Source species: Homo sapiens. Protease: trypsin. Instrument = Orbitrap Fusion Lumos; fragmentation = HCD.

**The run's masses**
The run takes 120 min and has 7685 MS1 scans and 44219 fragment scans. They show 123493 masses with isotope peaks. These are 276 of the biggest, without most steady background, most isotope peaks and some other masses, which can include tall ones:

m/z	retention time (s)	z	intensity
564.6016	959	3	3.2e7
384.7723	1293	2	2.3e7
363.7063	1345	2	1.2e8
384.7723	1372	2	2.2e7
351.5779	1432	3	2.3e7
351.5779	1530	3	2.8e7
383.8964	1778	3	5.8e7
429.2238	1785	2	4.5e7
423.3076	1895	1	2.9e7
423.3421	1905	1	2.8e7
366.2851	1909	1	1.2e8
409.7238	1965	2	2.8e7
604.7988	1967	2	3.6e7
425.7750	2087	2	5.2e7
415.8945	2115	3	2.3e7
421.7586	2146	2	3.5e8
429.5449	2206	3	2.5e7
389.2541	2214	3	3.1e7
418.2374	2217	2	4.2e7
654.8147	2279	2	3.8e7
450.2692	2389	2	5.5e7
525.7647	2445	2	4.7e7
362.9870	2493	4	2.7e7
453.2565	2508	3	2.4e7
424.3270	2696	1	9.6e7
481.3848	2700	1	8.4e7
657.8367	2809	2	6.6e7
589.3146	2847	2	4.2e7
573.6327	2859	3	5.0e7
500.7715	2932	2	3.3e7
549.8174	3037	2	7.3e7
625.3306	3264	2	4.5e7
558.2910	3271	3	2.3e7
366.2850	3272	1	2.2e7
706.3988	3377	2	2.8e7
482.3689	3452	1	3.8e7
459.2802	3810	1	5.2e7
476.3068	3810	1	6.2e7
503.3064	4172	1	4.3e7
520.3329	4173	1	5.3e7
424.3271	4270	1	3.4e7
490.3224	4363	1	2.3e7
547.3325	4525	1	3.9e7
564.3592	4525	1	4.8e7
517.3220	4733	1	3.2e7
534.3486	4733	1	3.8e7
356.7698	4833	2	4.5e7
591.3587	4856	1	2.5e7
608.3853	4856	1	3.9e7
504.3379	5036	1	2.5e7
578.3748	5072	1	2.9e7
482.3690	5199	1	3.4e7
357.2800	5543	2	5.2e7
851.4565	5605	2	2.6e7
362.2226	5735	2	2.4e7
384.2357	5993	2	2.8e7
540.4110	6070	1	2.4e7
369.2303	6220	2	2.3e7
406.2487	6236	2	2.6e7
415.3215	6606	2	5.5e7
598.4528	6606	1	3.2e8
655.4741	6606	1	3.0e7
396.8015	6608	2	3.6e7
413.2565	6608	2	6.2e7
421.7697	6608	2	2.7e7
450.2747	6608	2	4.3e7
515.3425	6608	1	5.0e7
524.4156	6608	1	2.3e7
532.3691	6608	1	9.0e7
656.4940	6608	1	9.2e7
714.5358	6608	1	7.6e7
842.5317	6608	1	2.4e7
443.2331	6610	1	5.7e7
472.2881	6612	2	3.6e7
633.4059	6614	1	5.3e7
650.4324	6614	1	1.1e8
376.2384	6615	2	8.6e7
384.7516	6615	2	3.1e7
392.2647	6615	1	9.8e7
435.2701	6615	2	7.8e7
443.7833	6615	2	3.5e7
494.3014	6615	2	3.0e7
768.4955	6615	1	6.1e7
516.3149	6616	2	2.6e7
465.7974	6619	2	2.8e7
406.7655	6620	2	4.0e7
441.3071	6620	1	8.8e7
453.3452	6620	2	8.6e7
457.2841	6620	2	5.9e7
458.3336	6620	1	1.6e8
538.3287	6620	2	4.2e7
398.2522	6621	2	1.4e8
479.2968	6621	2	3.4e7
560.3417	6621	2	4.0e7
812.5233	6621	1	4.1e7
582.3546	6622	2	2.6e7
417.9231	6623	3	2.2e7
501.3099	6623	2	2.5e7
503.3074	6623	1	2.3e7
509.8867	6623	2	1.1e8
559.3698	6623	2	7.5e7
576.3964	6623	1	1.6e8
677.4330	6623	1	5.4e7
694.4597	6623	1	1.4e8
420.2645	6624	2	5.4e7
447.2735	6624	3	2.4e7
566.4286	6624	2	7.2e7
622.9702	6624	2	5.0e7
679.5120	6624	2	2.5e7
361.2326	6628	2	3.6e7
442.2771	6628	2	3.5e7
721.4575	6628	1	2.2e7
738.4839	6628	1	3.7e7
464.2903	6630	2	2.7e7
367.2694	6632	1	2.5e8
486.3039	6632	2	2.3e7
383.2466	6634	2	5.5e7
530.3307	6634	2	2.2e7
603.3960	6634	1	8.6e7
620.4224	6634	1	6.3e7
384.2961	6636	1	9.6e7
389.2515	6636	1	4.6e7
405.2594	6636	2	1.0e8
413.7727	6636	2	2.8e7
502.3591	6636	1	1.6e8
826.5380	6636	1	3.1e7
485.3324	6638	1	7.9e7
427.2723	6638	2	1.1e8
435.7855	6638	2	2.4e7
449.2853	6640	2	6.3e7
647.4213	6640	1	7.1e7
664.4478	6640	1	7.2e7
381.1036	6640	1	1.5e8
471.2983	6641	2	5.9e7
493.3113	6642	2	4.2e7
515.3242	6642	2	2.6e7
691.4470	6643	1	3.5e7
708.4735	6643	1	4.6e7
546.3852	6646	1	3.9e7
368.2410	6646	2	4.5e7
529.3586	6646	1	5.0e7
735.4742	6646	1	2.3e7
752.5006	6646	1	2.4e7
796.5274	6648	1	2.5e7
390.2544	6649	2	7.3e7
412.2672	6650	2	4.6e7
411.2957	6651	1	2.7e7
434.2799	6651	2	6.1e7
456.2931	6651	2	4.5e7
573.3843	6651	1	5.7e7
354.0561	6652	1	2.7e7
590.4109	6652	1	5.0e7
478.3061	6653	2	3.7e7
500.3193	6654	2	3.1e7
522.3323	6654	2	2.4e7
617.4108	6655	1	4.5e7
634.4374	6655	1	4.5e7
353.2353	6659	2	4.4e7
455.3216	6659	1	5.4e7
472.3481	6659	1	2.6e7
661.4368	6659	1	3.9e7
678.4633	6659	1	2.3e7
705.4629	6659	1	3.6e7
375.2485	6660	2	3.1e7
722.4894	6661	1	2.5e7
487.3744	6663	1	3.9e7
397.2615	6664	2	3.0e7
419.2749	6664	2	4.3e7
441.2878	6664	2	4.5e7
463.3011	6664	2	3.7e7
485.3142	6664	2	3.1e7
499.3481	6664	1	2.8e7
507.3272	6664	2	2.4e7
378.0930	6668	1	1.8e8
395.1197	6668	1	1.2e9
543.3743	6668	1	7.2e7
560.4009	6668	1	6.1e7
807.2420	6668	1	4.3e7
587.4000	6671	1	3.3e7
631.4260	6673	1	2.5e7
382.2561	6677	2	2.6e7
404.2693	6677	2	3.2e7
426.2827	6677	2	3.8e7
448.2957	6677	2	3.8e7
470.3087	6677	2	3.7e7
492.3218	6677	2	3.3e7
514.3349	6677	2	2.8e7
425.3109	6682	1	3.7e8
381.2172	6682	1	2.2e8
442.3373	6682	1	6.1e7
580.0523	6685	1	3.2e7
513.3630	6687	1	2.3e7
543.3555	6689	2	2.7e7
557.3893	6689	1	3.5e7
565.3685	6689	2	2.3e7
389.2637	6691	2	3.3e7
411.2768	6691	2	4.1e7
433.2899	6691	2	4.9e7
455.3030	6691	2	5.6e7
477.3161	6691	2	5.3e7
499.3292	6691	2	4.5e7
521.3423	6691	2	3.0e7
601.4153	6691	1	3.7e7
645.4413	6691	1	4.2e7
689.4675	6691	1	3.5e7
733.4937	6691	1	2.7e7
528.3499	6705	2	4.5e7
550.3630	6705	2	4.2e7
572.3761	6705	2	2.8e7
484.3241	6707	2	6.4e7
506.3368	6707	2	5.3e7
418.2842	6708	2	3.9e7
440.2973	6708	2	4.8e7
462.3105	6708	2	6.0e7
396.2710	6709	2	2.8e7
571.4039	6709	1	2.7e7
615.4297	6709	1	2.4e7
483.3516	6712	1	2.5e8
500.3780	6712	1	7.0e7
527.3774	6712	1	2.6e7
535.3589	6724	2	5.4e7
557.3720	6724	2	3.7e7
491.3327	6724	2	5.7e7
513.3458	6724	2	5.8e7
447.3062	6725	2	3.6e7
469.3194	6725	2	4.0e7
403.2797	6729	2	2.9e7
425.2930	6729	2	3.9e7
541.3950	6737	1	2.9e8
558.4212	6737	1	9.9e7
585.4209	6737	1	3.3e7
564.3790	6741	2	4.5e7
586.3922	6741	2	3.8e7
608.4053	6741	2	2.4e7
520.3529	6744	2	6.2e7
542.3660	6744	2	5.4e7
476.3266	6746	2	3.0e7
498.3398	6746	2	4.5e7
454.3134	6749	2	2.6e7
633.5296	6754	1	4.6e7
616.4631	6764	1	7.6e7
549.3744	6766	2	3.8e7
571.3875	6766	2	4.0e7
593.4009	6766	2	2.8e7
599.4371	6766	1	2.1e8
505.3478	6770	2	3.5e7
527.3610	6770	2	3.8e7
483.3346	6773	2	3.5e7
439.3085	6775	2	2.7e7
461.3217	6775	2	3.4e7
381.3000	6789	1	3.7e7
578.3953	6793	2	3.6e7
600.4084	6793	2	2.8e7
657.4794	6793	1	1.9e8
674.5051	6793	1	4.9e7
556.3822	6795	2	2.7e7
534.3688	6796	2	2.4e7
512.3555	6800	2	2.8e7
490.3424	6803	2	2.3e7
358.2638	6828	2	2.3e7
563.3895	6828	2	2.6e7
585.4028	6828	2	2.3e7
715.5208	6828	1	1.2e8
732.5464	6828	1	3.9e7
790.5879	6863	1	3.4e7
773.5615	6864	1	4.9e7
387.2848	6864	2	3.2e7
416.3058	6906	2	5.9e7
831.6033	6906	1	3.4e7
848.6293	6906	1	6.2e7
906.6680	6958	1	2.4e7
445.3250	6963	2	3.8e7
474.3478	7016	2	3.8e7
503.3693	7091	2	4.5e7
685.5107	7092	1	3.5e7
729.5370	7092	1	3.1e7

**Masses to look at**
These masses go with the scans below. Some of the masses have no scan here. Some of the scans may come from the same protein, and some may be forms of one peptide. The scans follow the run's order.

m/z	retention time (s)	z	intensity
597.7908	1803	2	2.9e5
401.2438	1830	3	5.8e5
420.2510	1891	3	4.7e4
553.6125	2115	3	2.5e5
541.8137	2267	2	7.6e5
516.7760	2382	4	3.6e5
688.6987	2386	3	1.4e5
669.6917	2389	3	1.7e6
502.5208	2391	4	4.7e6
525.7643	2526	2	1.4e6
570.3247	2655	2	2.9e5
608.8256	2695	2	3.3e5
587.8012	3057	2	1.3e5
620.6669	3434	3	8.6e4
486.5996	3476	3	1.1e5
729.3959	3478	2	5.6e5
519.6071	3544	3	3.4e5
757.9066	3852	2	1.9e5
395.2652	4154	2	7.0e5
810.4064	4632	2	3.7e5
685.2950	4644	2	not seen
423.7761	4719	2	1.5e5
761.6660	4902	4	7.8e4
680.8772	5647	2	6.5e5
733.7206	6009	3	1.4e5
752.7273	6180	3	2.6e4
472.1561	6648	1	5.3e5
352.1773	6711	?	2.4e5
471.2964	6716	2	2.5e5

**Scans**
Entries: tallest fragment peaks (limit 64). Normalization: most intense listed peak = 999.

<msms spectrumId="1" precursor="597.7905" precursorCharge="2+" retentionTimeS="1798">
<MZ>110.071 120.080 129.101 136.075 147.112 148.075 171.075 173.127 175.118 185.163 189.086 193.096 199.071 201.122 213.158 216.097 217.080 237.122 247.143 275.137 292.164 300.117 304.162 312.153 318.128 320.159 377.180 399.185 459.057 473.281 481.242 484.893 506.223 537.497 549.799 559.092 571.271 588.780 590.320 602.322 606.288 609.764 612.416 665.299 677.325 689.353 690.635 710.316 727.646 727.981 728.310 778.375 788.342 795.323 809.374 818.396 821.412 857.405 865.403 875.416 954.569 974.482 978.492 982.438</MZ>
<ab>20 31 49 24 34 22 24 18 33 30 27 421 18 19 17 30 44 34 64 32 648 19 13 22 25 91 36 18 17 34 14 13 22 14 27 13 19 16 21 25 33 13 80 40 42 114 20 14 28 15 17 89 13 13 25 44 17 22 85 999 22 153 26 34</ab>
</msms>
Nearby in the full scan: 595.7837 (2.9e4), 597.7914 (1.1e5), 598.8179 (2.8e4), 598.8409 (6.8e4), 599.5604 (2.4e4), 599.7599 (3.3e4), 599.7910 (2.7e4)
Assignments: {"Y immonium": 136.075, "y1": 175.118, "internal ES-CO": 189.086, "a1": 193.096, "internal ES-H2O": 199.071, "internal ES": 217.080, "a2": 292.164, "b2": 320.159, "b3": 377.180, "y4": 473.281, "b4": 506.223, "precursor-H2O++": 588.780, "y5": 602.322, "y6": 689.353, "y7": 818.396, "y8-H2O": 857.405, "y8": 875.416, "y9": 974.482}
Call: (+57.02)-YVGESEANIR - fairly high
From: Vesicle-fusing ATPase (NSF, P46459)

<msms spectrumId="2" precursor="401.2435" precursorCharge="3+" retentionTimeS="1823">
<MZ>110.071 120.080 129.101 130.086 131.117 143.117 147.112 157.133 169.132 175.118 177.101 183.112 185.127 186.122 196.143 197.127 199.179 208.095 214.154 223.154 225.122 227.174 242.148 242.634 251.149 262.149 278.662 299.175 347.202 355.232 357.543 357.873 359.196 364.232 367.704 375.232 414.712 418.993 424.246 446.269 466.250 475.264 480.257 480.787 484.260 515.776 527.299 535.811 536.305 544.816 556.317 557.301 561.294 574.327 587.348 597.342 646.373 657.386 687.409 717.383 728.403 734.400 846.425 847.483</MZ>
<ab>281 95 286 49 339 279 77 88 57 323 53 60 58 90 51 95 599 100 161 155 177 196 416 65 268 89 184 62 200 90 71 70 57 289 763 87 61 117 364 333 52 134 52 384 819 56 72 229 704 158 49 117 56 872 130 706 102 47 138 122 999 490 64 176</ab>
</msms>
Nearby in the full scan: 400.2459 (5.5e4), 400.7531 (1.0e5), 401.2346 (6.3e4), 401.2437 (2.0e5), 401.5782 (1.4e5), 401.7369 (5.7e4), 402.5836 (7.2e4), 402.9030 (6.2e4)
Assignments: {"H immonium": 110.071, "y1": 175.118, "internal IL-CO": 199.179, "a2": 214.154, "internal LH-CO": 223.154, "b2-NH3": 225.122, "internal IL": 227.174, "b2": 242.148, "y4++": 242.634, "internal LH": 251.149, "y5++": 299.175, "y3": 347.202, "b3": 355.232, "internal ILH": 364.232, "y6++": 367.704, "y7++": 424.246, "y4-H2O": 466.250, "y8++": 480.787, "y4": 484.260, "y9-H2O++": 535.811, "y9-NH3++": 536.305, "y9++": 544.816, "y5": 597.342, "y6": 734.400, "y7": 847.483}
Call: LQILHIHTAR - high
From: Vesicle-fusing ATPase (NSF, P46459)

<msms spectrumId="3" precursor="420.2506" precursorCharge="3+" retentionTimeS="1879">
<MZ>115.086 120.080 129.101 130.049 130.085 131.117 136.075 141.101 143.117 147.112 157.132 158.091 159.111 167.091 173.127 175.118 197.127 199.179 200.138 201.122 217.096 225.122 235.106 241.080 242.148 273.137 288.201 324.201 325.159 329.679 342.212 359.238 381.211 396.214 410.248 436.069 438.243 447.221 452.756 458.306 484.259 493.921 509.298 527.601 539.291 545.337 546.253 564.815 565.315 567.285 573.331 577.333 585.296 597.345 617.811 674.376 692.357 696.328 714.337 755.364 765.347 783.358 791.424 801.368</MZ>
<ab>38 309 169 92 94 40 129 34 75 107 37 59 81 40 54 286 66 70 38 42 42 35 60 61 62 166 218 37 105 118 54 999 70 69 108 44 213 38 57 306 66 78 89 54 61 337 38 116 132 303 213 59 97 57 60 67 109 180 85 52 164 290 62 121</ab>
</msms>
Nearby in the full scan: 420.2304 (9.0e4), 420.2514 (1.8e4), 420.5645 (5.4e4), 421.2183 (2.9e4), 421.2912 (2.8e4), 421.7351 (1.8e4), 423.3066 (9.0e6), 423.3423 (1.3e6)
Compared with scan 2, the neutral mass is about 57.02 Da heavier. Recurring here: that scan's b2, y1, y4 and y5. Moved by the same mass, divided by the ion's charge: scan 2's y6 to 791.424, y6++ to 396.214, y7++ to 452.756, y8++ to 509.298, y9++ to 573.331.
Assignments: {"y1-NH3": 158.091, "y1": 175.118, "b2-NH3": 225.122, "b2": 242.148, "y6++": 396.214, "y7++": 452.756, "y4": 484.259, "y8++": 509.298, "y9-NH3++": 564.815, "y9-NH3++ 13C": 565.315, "y9++": 573.331, "y5": 597.345, "y6": 791.424}
Call: LQILH(+57.02)IHTAR - fairly high
From: Vesicle-fusing ATPase (NSF, P46459)

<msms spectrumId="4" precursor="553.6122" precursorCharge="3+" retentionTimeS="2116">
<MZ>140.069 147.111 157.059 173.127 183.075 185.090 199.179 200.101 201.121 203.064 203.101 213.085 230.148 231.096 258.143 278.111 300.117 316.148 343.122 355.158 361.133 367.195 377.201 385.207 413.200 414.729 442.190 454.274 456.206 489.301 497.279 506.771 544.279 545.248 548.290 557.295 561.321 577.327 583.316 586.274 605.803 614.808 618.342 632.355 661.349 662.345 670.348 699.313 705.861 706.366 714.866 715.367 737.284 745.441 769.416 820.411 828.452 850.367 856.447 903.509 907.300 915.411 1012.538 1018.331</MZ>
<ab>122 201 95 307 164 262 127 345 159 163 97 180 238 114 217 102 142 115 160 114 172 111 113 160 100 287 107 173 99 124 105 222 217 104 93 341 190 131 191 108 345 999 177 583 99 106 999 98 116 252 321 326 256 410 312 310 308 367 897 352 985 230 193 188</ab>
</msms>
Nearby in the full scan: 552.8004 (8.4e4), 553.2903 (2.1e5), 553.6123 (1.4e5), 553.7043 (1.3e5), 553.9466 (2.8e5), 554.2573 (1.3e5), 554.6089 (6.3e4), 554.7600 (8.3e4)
Assignments: {"y1": 147.111, "internal SL-CO": 173.127, "internal SL": 201.121, "a2": 203.101, "b2-H2O": 213.085, "internal TK(+27.99)-CO": 230.148, "b2": 231.096, "internal TK(+27.99)": 258.143, "b3-H2O": 300.117, "internal SLD": 316.148, "y7++": 385.207, "b4-H2O": 413.200, "y4": 454.274, "y9++": 506.771, "y10-H2O++": 548.290, "y10++": 557.295, "y5": 583.316, "y11-H2O++": 605.803, "y11++": 614.808, "y12-H2O++": 662.345, "y6": 670.348, "y13-H2O++": 705.861, "y13++": 714.866, "y13++ 13C": 715.367, "y7": 769.416, "y8": 856.447, "y9": 1012.538}
Call: ETSLDTK(+27.99)SVSEGHLK - fairly high
From: Glial fibrillary acidic protein (GFAP, P14136)

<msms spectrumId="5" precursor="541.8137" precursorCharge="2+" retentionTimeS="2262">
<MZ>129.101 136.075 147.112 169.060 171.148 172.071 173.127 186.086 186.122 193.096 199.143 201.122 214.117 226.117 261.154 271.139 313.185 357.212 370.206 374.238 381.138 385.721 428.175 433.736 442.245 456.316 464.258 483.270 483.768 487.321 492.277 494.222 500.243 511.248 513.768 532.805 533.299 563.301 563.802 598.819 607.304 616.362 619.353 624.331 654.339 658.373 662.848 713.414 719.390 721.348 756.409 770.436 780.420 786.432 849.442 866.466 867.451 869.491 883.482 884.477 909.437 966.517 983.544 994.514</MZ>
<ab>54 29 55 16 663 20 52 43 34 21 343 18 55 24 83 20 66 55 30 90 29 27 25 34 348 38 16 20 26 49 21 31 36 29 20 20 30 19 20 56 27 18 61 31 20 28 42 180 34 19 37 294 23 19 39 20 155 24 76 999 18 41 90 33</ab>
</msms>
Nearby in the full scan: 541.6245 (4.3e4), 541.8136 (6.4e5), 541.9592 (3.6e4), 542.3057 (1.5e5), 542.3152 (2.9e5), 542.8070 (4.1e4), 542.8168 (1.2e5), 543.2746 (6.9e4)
Assignments: {"y1-H2O": 129.101, "y1": 147.112, "a2": 171.148, "internal NG": 172.071, "internal VN-CO": 186.122, "b2": 199.143, "internal VN": 214.117, "y2": 261.154, "internal VNG": 271.139, "b3": 313.185, "y6++": 357.212, "b4": 370.206, "y3": 374.238, "y7++": 385.721, "y8-H2O++": 433.736, "y9-H2O++": 483.270, "y9-NH3++": 483.768, "y4": 487.321, "y9++": 492.277, "precursor-H2O++": 532.805, "precursor-NH3++": 533.299, "y5": 616.362, "y6": 713.414, "y7": 770.436, "y8-H2O": 866.466, "y8-NH3": 867.451, "y8": 884.477, "y9-NH3": 966.517, "y9": 983.544}
Call: VVNGPEILNK - high
From: Vesicle-fusing ATPase (NSF, P46459)

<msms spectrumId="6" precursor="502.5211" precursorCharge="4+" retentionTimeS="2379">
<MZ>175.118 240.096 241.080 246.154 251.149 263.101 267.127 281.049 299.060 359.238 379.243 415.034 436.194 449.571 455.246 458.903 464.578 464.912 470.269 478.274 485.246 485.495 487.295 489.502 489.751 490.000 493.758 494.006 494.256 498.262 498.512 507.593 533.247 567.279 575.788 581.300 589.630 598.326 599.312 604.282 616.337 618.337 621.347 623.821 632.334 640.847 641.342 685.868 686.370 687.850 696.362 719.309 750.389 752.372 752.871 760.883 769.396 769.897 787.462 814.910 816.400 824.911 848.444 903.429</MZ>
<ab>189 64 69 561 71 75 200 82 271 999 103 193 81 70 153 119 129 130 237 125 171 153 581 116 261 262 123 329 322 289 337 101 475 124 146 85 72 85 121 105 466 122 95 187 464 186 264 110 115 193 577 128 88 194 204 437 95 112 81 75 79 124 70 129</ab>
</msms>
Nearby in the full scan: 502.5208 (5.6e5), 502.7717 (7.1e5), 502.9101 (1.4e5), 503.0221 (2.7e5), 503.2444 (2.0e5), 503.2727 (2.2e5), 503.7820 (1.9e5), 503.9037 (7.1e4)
Assignments: {"y1": 175.118, "y2": 246.154, "y3": 359.238, "b3": 379.243, "b11+++": 464.578, "b11+++ 13C": 464.912, "y4-NH3": 470.269, "y8-NH3++": 485.246, "y4": 487.295, "precursor-NH3++++": 498.262, "precursor-NH3++++ 13C": 498.512, "b12+++": 507.593, "b9-NH3++": 567.279, "b9++": 575.788, "y5-H2O": 598.326, "y5-NH3": 599.312, "y5": 616.337, "y10++": 621.347, "b10-NH3++": 623.821, "b10++": 632.334, "y11++": 685.868, "y11++ 13C": 686.370, "b11-NH3++": 687.850, "b11++": 696.362, "y12++": 750.389, "b12-NH3++": 752.372, "b12-NH3++ 13C": 752.871, "b12++": 760.883, "y13++": 814.910, "b13-NH3++": 816.400, "b13++": 824.911}
Call: KIHEEEVRELQEQLAR - high
From: Glial fibrillary acidic protein (GFAP, P14136)
Probable second peptide in the scan: LHQVYFDAPTC(+57.02)R, charge 3, m/z 502.91; its peaks: b2 251.149, y3 436.194, b4 478.274, y4 533.247, y5 604.282, y6 719.309, b7 903.429

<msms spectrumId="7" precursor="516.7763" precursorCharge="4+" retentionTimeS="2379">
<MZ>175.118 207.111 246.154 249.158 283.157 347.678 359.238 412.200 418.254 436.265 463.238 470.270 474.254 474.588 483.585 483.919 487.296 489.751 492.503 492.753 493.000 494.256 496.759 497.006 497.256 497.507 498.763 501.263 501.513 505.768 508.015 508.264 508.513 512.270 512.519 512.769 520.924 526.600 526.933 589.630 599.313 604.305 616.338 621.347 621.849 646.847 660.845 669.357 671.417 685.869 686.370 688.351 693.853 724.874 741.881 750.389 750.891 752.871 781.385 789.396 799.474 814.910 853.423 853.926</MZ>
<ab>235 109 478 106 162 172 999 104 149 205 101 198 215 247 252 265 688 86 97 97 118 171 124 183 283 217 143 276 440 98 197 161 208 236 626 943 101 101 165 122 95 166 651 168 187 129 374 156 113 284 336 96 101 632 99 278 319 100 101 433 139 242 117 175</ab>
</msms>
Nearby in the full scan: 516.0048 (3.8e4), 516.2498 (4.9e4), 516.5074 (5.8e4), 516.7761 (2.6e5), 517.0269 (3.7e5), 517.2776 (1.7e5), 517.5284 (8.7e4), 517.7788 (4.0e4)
Assignments: {"y1": 175.118, "y2": 246.154, "b4++": 283.157, "b5++": 347.678, "y3": 359.238, "b6++": 412.200, "b3-H2O": 418.254, "b3": 436.265, "y4-NH3": 470.270, "b11+++": 483.585, "b11+++ 13C": 483.919, "y4": 487.296, "precursor-H2O++++": 512.270, "precursor-NH3++++": 512.519, "precursor-NH3++++ 13C": 512.769, "b12+++": 526.600, "b12+++ 13C": 526.933, "y5-NH3": 599.313, "b9++": 604.305, "y5": 616.338, "y10++": 621.347, "y10++ 13C": 621.849, "b10++": 660.845, "y11++": 685.869, "y11++ 13C": 686.370, "b11++": 724.874, "y12-NH3++": 741.881, "y12++": 750.389, "y12++ 13C": 750.891, "b12++": 789.396, "y13++": 814.910, "b13++": 853.423, "b13++ 13C": 853.926}
Call: (+57.02)-KIHEEEVRELQEQLAR - low; else KIH(+57.02)EEEVRELQEQLAR - very low; else K(+57.02)IHEEEVRELQEQLAR - very low
From: Glial fibrillary acidic protein (GFAP, P14136), if the peptide is right

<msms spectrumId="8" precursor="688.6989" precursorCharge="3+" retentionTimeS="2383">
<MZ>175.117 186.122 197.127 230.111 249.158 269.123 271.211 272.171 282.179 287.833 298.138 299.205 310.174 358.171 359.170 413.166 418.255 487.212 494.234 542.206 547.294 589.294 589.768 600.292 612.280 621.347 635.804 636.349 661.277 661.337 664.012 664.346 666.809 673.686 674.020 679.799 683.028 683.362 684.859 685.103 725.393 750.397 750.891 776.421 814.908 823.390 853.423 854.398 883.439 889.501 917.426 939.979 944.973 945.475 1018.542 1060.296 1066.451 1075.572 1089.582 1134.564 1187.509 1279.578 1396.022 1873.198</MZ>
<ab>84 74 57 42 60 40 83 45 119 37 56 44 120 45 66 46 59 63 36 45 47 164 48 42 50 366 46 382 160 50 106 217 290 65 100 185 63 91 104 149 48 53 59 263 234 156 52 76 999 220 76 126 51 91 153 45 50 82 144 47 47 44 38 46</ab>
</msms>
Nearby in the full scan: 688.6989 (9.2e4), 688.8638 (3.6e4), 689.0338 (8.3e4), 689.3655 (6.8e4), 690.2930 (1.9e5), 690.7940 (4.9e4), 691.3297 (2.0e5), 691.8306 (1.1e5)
Assignments: {"y1": 175.117, "b1": 186.122, "a2": 271.211, "b2-NH3": 282.179, "b2": 299.205, "b3-H2O": 418.255, "b4-H2O": 547.294, "y14+++": 589.294, "y10++": 621.347, "y13++": 814.908, "b6": 823.390, "b13++": 853.423, "y14++": 883.439, "y15++": 939.979, "b15++": 945.475}
Call: (+57.02)-KIHEEEVRELQEQLAR - very low; else K(+57.02)IHEEEVRELQEQLAR - very low
From: Glial fibrillary acidic protein (GFAP, P14136), if the peptide is right

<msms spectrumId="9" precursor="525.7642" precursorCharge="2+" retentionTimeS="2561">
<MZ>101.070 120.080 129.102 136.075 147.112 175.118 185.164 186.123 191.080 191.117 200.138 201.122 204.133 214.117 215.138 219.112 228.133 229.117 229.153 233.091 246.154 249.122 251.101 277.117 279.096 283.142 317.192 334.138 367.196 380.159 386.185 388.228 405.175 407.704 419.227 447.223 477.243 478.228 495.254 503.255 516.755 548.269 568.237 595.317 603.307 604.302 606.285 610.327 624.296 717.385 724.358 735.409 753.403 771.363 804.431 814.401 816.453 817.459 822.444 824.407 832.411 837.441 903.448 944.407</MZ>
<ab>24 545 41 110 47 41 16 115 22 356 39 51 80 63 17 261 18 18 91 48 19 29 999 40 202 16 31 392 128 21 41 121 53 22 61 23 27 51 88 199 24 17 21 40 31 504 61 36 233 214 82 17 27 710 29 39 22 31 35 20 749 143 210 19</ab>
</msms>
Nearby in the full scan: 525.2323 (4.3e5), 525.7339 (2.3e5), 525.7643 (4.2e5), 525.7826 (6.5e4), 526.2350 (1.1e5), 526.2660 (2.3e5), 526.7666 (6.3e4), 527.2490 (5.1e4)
Assignments: {"F immonium": 120.080, "y1": 175.118, "a2": 191.117, "internal DL-CO": 201.122, "internal AAA": 214.117, "internal LT": 215.138, "b2": 219.112, "internal DL": 229.117, "y2": 246.154, "y3": 317.192, "b3": 334.138, "y4": 388.228, "y8-H2O++": 407.704, "a4": 419.227, "b4": 447.223, "y5": 503.255, "precursor-H2O++": 516.755, "b5": 548.269, "y6": 604.302, "y7": 717.385, "y8-H2O": 814.401, "y8": 832.411, "y9": 903.448}
Call: FADLTDAAAR - high
From: Glial fibrillary acidic protein (GFAP, P14136)
Probable second peptide in the scan: DYFEQYGK, charge 2, m/z 525.23; its peaks: y1 147.112, y2 204.133, b2 279.096, y3 367.196, y4 495.254, y5 624.296, y6 771.363

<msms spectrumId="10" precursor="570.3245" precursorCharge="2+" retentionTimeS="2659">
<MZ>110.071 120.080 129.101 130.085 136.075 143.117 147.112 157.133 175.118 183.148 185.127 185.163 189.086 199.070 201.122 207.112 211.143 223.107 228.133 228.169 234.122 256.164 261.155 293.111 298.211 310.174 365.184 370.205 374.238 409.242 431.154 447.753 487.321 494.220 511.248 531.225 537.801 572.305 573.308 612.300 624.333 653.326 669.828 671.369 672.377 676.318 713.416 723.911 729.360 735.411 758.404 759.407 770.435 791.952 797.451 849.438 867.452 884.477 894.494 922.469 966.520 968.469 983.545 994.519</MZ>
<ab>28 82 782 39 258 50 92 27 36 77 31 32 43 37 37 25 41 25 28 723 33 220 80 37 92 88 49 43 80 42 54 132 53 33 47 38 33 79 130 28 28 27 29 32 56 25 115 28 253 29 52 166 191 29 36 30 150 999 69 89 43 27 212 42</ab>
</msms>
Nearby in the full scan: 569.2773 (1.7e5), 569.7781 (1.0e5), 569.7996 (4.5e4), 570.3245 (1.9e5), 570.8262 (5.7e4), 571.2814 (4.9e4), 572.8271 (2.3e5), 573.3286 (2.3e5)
Against scan 5, this peptide measures about 57.02 Da heavier. Recurring here: that scan's y1, y2, y3, y4, y6, y7, y8 and y9. Moved by the same mass: that scan's b2 to 256.164, b3 to 370.205.
Assignments: {"a1": 129.101, "y1-NH3": 130.085, "y1": 147.112, "internal LN": 228.133, "a2": 228.169, "b2": 256.164, "y2": 261.155, "b3": 370.205, "y3": 374.238, "y4": 487.321, "b6": 653.326, "y6": 713.416, "y7": 770.435, "y8-NH3": 867.452, "y8": 884.477, "y9-NH3": 966.520, "y9": 983.545}
Call: (+57.02)-VVNGPEILNK - fairly high
From: Vesicle-fusing ATPase (NSF, P46459)

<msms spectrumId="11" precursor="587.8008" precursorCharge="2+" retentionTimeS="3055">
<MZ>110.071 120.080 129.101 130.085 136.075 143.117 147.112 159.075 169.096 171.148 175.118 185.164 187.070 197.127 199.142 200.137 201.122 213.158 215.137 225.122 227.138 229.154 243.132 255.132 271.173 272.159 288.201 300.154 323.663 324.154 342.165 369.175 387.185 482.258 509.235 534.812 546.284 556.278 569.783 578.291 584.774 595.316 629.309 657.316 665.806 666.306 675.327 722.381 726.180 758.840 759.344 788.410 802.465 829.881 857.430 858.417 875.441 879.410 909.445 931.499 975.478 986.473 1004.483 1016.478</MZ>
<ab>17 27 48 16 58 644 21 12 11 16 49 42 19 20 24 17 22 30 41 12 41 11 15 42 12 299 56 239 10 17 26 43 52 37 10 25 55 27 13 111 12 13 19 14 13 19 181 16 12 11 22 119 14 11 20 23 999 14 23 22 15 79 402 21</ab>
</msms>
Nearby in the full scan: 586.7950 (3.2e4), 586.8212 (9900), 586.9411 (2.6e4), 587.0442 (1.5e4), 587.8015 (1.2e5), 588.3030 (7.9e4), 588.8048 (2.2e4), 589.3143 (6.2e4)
Assignments: {"a1": 143.117, "y1": 175.118, "internal SL": 201.122, "internal LE-CO": 215.137, "internal LE-H2O": 225.122, "internal LE": 243.132, "y2-NH3": 271.173, "a2": 272.159, "y2": 288.201, "b2": 300.154, "b3-H2O": 369.175, "b3": 387.185, "b4-H2O": 482.258, "y4": 546.284, "b5": 629.309, "y5-H2O": 657.316, "y5": 675.327, "y6": 788.410, "y7-H2O": 857.430, "y7-NH3": 858.417, "y7": 875.441, "y8-H2O": 986.473, "y8": 1004.483}
Call: (+57.02)-IESLEEEIR - medium
From: Glial fibrillary acidic protein (GFAP, P14136), if the peptide is right

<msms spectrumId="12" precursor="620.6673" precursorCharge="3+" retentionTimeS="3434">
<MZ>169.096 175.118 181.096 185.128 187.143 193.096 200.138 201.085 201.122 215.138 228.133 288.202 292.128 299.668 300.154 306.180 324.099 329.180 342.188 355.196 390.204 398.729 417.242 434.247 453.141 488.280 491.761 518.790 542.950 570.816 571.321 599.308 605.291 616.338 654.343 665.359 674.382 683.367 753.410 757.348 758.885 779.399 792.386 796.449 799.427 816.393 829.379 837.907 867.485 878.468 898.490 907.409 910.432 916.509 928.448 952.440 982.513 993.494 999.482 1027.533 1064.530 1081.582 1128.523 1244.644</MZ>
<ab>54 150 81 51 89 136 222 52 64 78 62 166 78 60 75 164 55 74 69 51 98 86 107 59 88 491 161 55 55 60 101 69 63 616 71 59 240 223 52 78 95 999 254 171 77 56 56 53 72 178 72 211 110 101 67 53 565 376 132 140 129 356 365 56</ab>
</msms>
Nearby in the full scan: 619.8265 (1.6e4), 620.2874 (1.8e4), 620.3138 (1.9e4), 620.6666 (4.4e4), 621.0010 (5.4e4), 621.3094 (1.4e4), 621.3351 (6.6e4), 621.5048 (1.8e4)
Assignments: {"y1": 175.118, "internal LA": 185.128, "b2": 200.138, "internal AE": 201.085, "y2": 288.202, "internal YQ": 292.128, "y5-H2O++": 299.668, "internal LAD": 300.154, "b3": 329.180, "b6++": 342.188, "internal KEP": 355.196, "y6++": 390.204, "b7++": 398.729, "y3": 417.242, "b8++": 434.247, "y4": 488.280, "b9++": 491.761, "y5-NH3": 599.308, "y5": 616.338, "internal PTK(+27.99)LAD": 654.343, "b6-H2O": 665.359, "b6": 683.367, "y6": 779.399, "b7": 796.449, "b8": 867.485, "y7": 878.468, "b9": 982.513, "y8": 993.494, "y9": 1064.530, "b10": 1081.582, "b11": 1244.644}
Call: AKEPTK(+27.99)LADVYQAELR - fairly high
From: Glial fibrillary acidic protein (GFAP, P14136)

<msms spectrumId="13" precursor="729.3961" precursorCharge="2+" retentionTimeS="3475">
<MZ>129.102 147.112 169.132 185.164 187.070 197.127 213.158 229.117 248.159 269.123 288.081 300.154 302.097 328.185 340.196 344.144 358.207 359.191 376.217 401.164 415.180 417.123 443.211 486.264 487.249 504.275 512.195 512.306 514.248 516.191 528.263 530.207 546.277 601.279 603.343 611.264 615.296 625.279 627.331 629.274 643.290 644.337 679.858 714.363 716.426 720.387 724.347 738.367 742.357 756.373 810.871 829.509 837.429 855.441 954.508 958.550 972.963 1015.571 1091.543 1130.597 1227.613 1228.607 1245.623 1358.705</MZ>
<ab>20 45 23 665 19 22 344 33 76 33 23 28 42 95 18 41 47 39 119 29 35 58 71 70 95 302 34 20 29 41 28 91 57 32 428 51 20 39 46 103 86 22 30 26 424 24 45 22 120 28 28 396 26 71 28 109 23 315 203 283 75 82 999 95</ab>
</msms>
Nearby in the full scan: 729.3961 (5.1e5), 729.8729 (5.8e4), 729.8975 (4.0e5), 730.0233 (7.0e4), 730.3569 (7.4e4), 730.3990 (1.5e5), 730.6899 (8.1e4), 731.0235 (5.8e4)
Assignments: {"y1-H2O": 129.102, "y1": 147.112, "a2": 185.164, "internal GE": 187.070, "b2": 213.158, "internal LD": 229.117, "y2": 248.159, "internal DDG": 288.081, "internal GEL": 300.154, "internal DGE": 302.097, "b3": 328.185, "internal LDD": 344.144, "y3-H2O": 358.207, "y3-NH3": 359.191, "y3": 376.217, "internal LDDG": 401.164, "internal DGEL": 415.180, "internal DDGE": 417.123, "b4": 443.211, "y4-H2O": 486.264, "y4-NH3": 487.249, "y4": 504.275, "a6": 601.279, "y5": 603.343, "b6-H2O": 611.264, "b6": 629.274, "y12++": 679.858, "a7": 714.363, "y6": 716.426, "precursor-H2O++": 720.387, "b7-H2O": 724.347, "b7": 742.357, "y7": 829.509, "b8-H2O": 837.429, "b8": 855.441, "b9": 954.508, "y8": 958.550, "y9": 1015.571, "y10": 1130.597, "y11-H2O": 1227.613, "y11-NH3": 1228.607, "y11": 1245.623, "y12": 1358.705}
Call: VLDDGELLVQQTK - high
From: Vesicle-fusing ATPase (NSF, P46459)

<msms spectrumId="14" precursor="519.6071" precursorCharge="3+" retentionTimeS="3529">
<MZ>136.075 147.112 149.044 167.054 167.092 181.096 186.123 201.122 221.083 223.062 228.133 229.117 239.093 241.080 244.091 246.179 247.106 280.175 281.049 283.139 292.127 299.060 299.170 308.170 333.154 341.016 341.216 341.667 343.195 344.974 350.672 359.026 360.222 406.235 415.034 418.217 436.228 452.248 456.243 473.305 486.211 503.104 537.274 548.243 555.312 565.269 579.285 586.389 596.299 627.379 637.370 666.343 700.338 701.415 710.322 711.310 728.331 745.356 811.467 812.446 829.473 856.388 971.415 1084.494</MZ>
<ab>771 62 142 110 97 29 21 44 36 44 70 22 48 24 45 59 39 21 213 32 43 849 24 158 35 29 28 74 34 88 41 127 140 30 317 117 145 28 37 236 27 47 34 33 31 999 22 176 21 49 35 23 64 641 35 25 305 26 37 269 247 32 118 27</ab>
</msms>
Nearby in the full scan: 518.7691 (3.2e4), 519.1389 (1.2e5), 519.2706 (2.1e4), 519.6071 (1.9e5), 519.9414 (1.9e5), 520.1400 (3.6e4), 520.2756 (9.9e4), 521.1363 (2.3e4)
Assignments: {"Y immonium": 136.075, "y1": 147.112, "a1": 167.092, "internal DL-CO": 201.122, "internal LN": 228.133, "internal DL": 229.117, "internal QD": 244.091, "y2": 246.179, "a2": 280.175, "b4++": 283.139, "internal YQ": 292.127, "b2": 308.170, "internal LLN": 341.216, "y3-NH3": 343.195, "y3": 360.222, "y7-H2O++": 406.235, "b3-H2O": 418.217, "b3": 436.228, "internal DLLN": 456.243, "y4": 473.305, "b7++": 486.211, "a4": 537.274, "b4-NH3": 548.243, "b4": 565.269, "y5": 586.389, "a5": 700.338, "y6": 701.415, "b5-H2O": 710.322, "b5-NH3": 711.310, "b5": 728.331, "y7-H2O": 811.467, "y7-NH3": 812.446, "y7": 829.473, "b6": 856.388, "b7": 971.415, "b8": 1084.494}
Call: (+57.02)-HLQEYQDLLNVK - low; else H(+57.02)LQEYQDLLNVK - very low
From: Glial fibrillary acidic protein (GFAP, P14136), if the peptide is right

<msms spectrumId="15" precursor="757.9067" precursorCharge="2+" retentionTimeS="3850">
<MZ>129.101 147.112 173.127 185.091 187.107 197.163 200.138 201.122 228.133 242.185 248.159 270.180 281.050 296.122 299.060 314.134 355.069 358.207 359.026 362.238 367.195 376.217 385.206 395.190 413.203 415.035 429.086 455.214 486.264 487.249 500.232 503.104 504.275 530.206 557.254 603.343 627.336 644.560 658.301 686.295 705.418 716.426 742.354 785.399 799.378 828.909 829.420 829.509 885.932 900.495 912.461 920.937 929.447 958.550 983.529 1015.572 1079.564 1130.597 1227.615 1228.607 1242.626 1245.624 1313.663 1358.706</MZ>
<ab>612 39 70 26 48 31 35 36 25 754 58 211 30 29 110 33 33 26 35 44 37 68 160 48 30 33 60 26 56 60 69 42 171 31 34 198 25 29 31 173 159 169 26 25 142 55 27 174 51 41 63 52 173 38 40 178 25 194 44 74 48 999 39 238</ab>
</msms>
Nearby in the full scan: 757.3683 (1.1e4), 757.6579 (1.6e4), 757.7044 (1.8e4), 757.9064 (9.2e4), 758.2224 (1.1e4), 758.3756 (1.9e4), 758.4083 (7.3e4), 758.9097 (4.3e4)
Against scan 13, the neutral mass is about 57.02 Da heavier. Shared peaks include that scan's y5, y6, y7, y8, y9, y10, y11 and y12. Moved by the same mass: that scan's b2 to 270.180, b3 to 385.206, b4 to 500.232, b6 to 686.295, b7 to 799.378.
Assignments: {"a1": 129.101, "y1": 147.112, "internal VQ-CO": 200.138, "internal VQ": 228.133, "a2": 242.185, "y2": 248.159, "b2": 270.180, "y3-H2O": 358.207, "b3-H2O": 367.195, "y3": 376.217, "b3": 385.206, "y4-H2O": 486.264, "y4-NH3": 487.249, "b4": 500.232, "y4": 504.275, "b5": 557.254, "y5": 603.343, "a6": 658.301, "b6": 686.295, "y6": 716.426, "b7": 799.378, "y7": 829.509, "b8": 912.461, "y8": 958.550, "y9": 1015.572, "y10": 1130.597, "y11-H2O": 1227.615, "y11-NH3": 1228.607, "y11": 1245.624, "y12": 1358.706}
Call: (+57.02)-VLDDGELLVQQTK - medium
From: Vesicle-fusing ATPase (NSF, P46459), if the peptide is right

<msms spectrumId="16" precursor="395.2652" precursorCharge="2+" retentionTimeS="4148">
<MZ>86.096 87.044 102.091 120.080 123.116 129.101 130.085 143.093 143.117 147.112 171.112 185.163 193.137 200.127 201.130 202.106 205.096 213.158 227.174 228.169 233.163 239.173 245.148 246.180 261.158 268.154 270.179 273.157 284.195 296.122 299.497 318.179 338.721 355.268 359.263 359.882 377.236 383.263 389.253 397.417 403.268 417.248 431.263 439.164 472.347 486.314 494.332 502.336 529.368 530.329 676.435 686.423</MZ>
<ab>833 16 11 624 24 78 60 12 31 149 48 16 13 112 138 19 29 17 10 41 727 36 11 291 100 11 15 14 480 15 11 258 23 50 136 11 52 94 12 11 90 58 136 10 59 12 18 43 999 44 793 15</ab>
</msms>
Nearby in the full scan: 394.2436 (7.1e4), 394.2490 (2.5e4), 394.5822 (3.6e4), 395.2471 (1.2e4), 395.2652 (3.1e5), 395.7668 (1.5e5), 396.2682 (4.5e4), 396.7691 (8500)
Assignments: {"L/I immonium": 86.096, "F immonium": 120.080, "y1-H2O": 129.101, "y1-NH3": 130.085, "internal GL-CO": 143.117, "y1": 147.112, "internal GL": 171.112, "internal LV-CO": 185.163, "internal FG": 205.096, "internal LV": 213.158, "internal LL": 227.174, "y2-H2O": 228.169, "a2": 233.163, "y2": 246.180, "b2": 261.158, "internal GLL": 284.195, "b3": 318.179, "y6++": 338.721, "y3": 359.263, "internal GLLV": 383.263, "a4": 403.268, "b4": 431.263, "y4": 472.347, "y5": 529.368, "y6": 676.435}
Call: LFGLLVK - high
From: Vesicle-fusing ATPase (NSF, P46459) (or a close relative)

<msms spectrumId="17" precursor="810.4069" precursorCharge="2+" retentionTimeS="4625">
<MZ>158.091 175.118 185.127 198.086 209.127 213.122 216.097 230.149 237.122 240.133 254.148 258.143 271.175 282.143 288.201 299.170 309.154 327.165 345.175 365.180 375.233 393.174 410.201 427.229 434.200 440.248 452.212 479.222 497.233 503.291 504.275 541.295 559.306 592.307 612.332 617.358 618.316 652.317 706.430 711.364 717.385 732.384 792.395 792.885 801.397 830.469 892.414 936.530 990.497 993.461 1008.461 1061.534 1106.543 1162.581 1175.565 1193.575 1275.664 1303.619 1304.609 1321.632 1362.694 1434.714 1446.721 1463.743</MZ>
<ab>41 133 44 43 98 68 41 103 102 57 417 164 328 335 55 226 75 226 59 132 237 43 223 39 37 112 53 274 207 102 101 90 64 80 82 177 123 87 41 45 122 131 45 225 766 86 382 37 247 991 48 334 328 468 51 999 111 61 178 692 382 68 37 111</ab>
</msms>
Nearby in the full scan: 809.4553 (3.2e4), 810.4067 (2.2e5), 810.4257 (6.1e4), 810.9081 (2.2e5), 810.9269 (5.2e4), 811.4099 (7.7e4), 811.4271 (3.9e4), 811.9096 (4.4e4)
Assignments: {"a1": 158.091, "y1": 175.118, "internal QS-H2O": 198.086, "internal QS": 216.097, "a2": 271.175, "b2-NH3": 282.143, "y2": 288.201, "b2": 299.170, "y3": 375.233, "b3-NH3": 410.201, "b3": 427.229, "y8++": 497.233, "y4": 504.275, "y5": 617.358, "y11-H2O++": 652.317, "b6-NH3": 711.364, "y6": 732.384, "precursor-H2O++": 801.397, "y7": 892.414, "y8": 993.461, "y9": 1106.543, "y10-H2O": 1175.565, "y10": 1193.575, "y11-H2O": 1303.619, "y11-NH3": 1304.609, "y11": 1321.632, "y12": 1434.714}
Call: (+57.02)-QLQSLTC(+57.02)DLESLR - low
From: Glial fibrillary acidic protein (GFAP, P14136), if the peptide is right

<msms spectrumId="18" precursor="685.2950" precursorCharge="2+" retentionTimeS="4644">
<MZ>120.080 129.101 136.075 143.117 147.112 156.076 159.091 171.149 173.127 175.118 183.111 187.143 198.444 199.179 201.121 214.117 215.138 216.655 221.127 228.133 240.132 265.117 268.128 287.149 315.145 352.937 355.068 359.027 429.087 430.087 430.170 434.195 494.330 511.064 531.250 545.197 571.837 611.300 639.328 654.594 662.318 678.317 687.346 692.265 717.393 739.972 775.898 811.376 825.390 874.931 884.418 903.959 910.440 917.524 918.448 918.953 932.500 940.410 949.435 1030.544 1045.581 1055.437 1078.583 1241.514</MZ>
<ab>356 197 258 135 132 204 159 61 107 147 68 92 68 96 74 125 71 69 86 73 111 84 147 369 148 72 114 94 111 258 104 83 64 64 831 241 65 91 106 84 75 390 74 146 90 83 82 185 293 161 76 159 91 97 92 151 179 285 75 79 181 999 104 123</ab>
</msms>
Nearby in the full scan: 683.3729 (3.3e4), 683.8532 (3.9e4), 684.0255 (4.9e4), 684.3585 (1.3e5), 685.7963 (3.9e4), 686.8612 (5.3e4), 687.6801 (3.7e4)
Assignments: {"F immonium": 120.080, "W immonium": 159.091, "y1": 175.118, "a2": 287.149, "b2": 315.145, "b3": 430.170, "y4": 434.195, "y5": 531.250, "b4": 545.197, "y6": 678.317, "b5": 692.265, "y7": 825.390, "y8": 940.410, "y9": 1055.437, "y10": 1241.514}
Call: (+57.02)-AWDDFFPGSDR - fairly high
From: PRA1 family protein 3 (ARL6IP5, O75915)

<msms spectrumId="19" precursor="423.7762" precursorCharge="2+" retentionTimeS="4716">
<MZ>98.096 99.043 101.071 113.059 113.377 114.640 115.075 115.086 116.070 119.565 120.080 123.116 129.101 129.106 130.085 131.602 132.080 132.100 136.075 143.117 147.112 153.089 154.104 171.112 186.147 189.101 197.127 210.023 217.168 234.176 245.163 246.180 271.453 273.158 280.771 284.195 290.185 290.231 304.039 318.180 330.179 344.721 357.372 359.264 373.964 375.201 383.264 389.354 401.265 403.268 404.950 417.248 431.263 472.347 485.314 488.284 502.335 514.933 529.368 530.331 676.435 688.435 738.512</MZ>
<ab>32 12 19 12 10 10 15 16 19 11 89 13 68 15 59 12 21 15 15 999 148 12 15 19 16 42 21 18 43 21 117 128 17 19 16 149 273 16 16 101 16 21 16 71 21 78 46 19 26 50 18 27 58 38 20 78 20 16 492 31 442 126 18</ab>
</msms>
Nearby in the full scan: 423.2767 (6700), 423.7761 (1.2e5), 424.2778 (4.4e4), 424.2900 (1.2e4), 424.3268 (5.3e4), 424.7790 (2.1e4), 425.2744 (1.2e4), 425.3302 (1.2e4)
Against scan 16, this peptide measures about 57.02 Da heavier. Shared peaks include that scan's y1, y2, y3, y4, y5 and y6. Shifted by that mass: scan 16's b2 to 318.180, b3 to 375.201, b4 to 488.284.
Assignments: {"F immonium": 120.080, "y1-H2O": 129.101, "y1-NH3": 130.085, "a1": 143.117, "y1": 147.112, "b1": 171.112, "y2": 246.180, "internal GLL": 284.195, "a2": 290.185, "b2": 318.180, "y3": 359.264, "b3": 375.201, "internal GLLV": 383.264, "internal FGLL": 431.263, "y4": 472.347, "b4": 488.284, "y5": 529.368, "y6": 676.435}
Call: (+57.02)-LFGLLVK - fairly high
From: Vesicle-fusing ATPase (NSF, P46459) (or a close relative)

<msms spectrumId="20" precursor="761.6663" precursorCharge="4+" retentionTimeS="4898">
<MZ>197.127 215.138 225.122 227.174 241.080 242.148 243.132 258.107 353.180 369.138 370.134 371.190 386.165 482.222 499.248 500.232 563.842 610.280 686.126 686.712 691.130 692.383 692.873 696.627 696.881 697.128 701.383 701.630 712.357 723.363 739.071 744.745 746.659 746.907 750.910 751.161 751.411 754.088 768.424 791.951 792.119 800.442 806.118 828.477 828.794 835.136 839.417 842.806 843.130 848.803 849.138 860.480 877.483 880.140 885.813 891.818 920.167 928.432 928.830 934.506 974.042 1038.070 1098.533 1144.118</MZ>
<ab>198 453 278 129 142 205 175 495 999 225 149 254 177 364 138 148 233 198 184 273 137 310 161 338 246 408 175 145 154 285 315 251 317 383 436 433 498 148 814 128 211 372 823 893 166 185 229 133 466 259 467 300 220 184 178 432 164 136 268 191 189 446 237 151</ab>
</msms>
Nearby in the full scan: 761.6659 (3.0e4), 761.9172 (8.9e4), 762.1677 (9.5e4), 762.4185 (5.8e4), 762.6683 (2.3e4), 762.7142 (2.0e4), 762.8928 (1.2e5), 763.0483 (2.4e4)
Assignments: {"a2": 215.138, "b2-H2O": 225.122, "internal LQ": 242.148, "b2": 243.132, "internal QE": 258.107, "b3-H2O": 353.180, "b3": 371.190, "internal QEQ": 386.165, "b4-H2O": 482.222, "internal LQEQ": 499.248, "b4": 500.232, "y11++": 563.842, "b5-H2O": 610.280, "y19+++": 692.383, "b6-H2O": 723.363, "y20+++": 744.745, "y21+++": 768.424, "y15++": 791.951, "y22+++": 806.118, "y8": 828.477, "y23+++": 848.803, "y23+++ 13C": 849.138, "y16++": 860.480, "y24+++": 891.818, "y25+++": 934.506, "y18++": 974.042, "y19++": 1038.070}
Call: ELQEQLAR(+0.98)QQVHVELDVAKPDLTAALK - fairly high
From: Glial fibrillary acidic protein (GFAP, P14136)

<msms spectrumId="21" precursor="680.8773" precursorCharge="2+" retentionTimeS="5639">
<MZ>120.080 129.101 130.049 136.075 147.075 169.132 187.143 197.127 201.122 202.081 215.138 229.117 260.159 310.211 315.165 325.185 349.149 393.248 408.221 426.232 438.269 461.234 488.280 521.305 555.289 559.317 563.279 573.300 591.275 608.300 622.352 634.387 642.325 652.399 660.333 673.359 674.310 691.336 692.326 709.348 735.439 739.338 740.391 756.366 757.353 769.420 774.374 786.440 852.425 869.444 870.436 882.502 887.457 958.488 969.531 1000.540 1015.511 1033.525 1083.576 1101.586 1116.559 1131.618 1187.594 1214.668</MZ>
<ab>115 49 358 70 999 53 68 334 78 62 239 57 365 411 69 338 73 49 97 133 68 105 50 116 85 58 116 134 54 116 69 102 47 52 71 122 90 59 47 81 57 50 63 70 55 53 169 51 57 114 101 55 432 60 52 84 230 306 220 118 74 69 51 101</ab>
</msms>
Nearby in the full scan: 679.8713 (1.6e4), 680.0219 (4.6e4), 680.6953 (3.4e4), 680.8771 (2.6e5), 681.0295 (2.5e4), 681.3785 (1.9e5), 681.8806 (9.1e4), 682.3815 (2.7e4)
Assignments: {"F immonium": 120.080, "y1-NH3": 130.049, "y1": 147.075, "a2": 187.143, "b2-H2O": 197.127, "internal SN": 202.081, "b2": 215.138, "y2": 260.159, "b3-H2O": 310.211, "internal SNL": 315.165, "internal PVQ": 325.185, "internal FSN": 349.149, "internal PVQT": 426.232, "internal IPVQ": 438.269, "y4": 461.234, "internal PVQTF": 573.300, "y5-NH3": 591.275, "y5": 608.300, "b6-H2O": 634.387, "b6": 652.399, "internal PVQTFS": 660.333, "y6-H2O": 691.336, "y6-NH3": 692.326, "y6": 709.348, "b7-H2O": 735.439, "b8-H2O": 882.502, "b9-H2O": 969.531, "y9-H2O": 1015.511, "y9": 1033.525, "b10-H2O": 1083.576, "b10": 1101.586, "b11": 1214.668}
Call: ITIPVQTFSNLQ - high
From: Glial fibrillary acidic protein (GFAP, P14136)

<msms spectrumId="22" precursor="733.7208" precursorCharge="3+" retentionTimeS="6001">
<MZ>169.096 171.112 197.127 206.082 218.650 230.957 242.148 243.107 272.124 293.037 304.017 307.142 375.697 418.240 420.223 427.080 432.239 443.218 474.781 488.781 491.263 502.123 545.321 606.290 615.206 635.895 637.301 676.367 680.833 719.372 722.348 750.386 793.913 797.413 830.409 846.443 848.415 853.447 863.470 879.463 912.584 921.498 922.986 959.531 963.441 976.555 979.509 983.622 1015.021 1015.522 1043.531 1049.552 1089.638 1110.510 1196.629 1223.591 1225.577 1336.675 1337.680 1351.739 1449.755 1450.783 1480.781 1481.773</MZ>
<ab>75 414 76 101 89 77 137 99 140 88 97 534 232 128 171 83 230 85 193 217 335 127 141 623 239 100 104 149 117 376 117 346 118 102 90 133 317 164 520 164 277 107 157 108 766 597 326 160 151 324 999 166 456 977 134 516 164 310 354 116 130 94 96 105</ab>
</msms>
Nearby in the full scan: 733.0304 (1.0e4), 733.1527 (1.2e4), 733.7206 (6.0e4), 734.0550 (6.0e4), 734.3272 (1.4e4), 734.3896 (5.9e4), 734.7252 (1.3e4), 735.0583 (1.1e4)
Assignments: {"b2": 171.112, "b3": 242.148, "internal GAN": 243.107, "y2": 307.142, "b8++": 375.697, "y3": 420.223, "b9++": 432.239, "b10++": 488.781, "y4": 491.263, "b11++": 545.321, "y5": 606.290, "b13++": 676.367, "y6": 719.372, "b8": 750.386, "y13++": 793.913, "y7-H2O": 830.409, "b9-NH3": 846.443, "y7": 848.415, "b9": 863.470, "b10-NH3": 959.531, "y8": 963.441, "b10": 976.555, "y17++": 979.509, "y18++": 1015.021, "y18++ 13C": 1015.522, "y19++": 1043.531, "b11": 1089.638, "y9": 1110.510, "y10": 1223.591, "y11": 1336.675, "y11 13C": 1337.680, "b13": 1351.739, "y12": 1449.755, "b14": 1480.781, "b14 13C": 1481.773}
Call: LGANSGLHIIIFDEIDAIC(+57.02)K - high
From: Vesicle-fusing ATPase (NSF, P46459)

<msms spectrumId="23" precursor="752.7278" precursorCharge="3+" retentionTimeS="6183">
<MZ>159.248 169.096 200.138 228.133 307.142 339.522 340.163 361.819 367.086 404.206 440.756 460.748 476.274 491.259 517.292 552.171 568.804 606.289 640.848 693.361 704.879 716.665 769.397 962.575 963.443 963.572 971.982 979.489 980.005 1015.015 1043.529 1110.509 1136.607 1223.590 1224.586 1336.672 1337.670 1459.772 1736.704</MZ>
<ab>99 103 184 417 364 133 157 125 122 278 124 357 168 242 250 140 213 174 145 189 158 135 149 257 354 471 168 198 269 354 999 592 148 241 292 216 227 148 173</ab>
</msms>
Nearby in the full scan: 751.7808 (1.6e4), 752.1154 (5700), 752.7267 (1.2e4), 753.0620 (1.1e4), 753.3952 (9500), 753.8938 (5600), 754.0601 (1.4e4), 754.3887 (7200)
Relative to scan 22, the neutral mass is about 57.02 Da heavier. Shared peaks include that scan's y4, y5, y8, y9, y10, y11, y18++ and y19++. Moved by the same mass, divided by the ion's charge: that scan's b2 to 228.133, b8++ to 404.206, b9++ to 460.748, b10++ to 517.292, b13++ to 704.879.
Assignments: {"a2": 200.138, "b2": 228.133, "y2": 307.142, "b8++": 404.206, "b9++": 460.748, "y4": 491.259, "b10++": 517.292, "y5": 606.289, "b13++": 704.879, "b14++": 769.397, "y8": 963.443, "y18++": 1015.015, "y19++": 1043.529, "y9": 1110.509, "y10": 1223.590, "y10 13C": 1224.586, "y11": 1336.672, "y11 13C": 1337.670}
Call: (+57.02)-LGANSGLHIIIFDEIDAIC(+57.02)K - medium
From: Vesicle-fusing ATPase (NSF, P46459), if the peptide is right

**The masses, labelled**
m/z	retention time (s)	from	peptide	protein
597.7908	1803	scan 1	(+57.02)-YVGESEANIR	NSF
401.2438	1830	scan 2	LQILHIHTAR	NSF
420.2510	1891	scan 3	LQILH(+57.02)IHTAR	NSF
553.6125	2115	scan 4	ETSLDTK(+27.99)SVSEGHLK	GFAP
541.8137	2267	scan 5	VVNGPEILNK	NSF
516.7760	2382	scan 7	(+57.02)-KIHEEEVRELQEQLAR (only a guess)	GFAP, if the peptide is right
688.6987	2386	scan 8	(+57.02)-KIHEEEVRELQEQLAR (only a guess)	GFAP, if the peptide is right
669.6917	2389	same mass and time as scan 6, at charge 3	KIHEEEVRELQEQLAR	GFAP
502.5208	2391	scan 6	KIHEEEVRELQEQLAR	GFAP
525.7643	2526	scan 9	FADLTDAAAR	GFAP
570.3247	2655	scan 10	(+57.02)-VVNGPEILNK	NSF
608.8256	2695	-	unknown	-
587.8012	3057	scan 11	(+57.02)-IESLEEEIR (uncertain)	GFAP, if the peptide is right
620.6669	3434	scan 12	AKEPTK(+27.99)LADVYQAELR	GFAP
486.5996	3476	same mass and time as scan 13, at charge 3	VLDDGELLVQQTK	NSF
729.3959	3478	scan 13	VLDDGELLVQQTK	NSF
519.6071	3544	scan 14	(+57.02)-HLQEYQDLLNVK (only a guess)	GFAP, if the peptide is right
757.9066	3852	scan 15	(+57.02)-VLDDGELLVQQTK (uncertain)	NSF, if the peptide is right
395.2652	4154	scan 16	LFGLLVK	NSF (or a close relative)
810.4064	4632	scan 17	(+57.02)-QLQSLTC(+57.02)DLESLR (only a guess)	GFAP, if the peptide is right
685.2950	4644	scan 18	(+57.02)-AWDDFFPGSDR	ARL6IP5
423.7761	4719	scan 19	(+57.02)-LFGLLVK	NSF (or a close relative)
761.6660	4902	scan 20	ELQEQLAR(+0.98)QQVHVELDVAKPDLTAALK	GFAP
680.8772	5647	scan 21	ITIPVQTFSNLQ	GFAP
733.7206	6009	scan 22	LGANSGLHIIIFDEIDAIC(+57.02)K	NSF
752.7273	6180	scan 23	(+57.02)-LGANSGLHIIIFDEIDAIC(+57.02)K (uncertain)	NSF, if the peptide is right
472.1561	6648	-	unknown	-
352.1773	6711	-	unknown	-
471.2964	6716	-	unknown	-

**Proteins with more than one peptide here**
- Scans 1, 2, 3, 5, 10, 13, 16, 19 and 22: 6 peptides of Vesicle-fusing ATPase (NSF, P46459). These scans cover residues 144-150, 284-303, 316-335, 404-413 and 517-529 of its 744 residues. 1 of the peptides could also come from a close relative. Scans 15 and 23 may belong here too.
- Scans 4, 6, 9, 12, 20 and 21: 6 peptides of Glial fibrillary acidic protein (GFAP, P14136). These scans cover residues 106-121, 202-236, 261-270, 377-388 and 391-405 of its 432 residues. Scans 7, 8, 11, 14 and 17 may belong here too.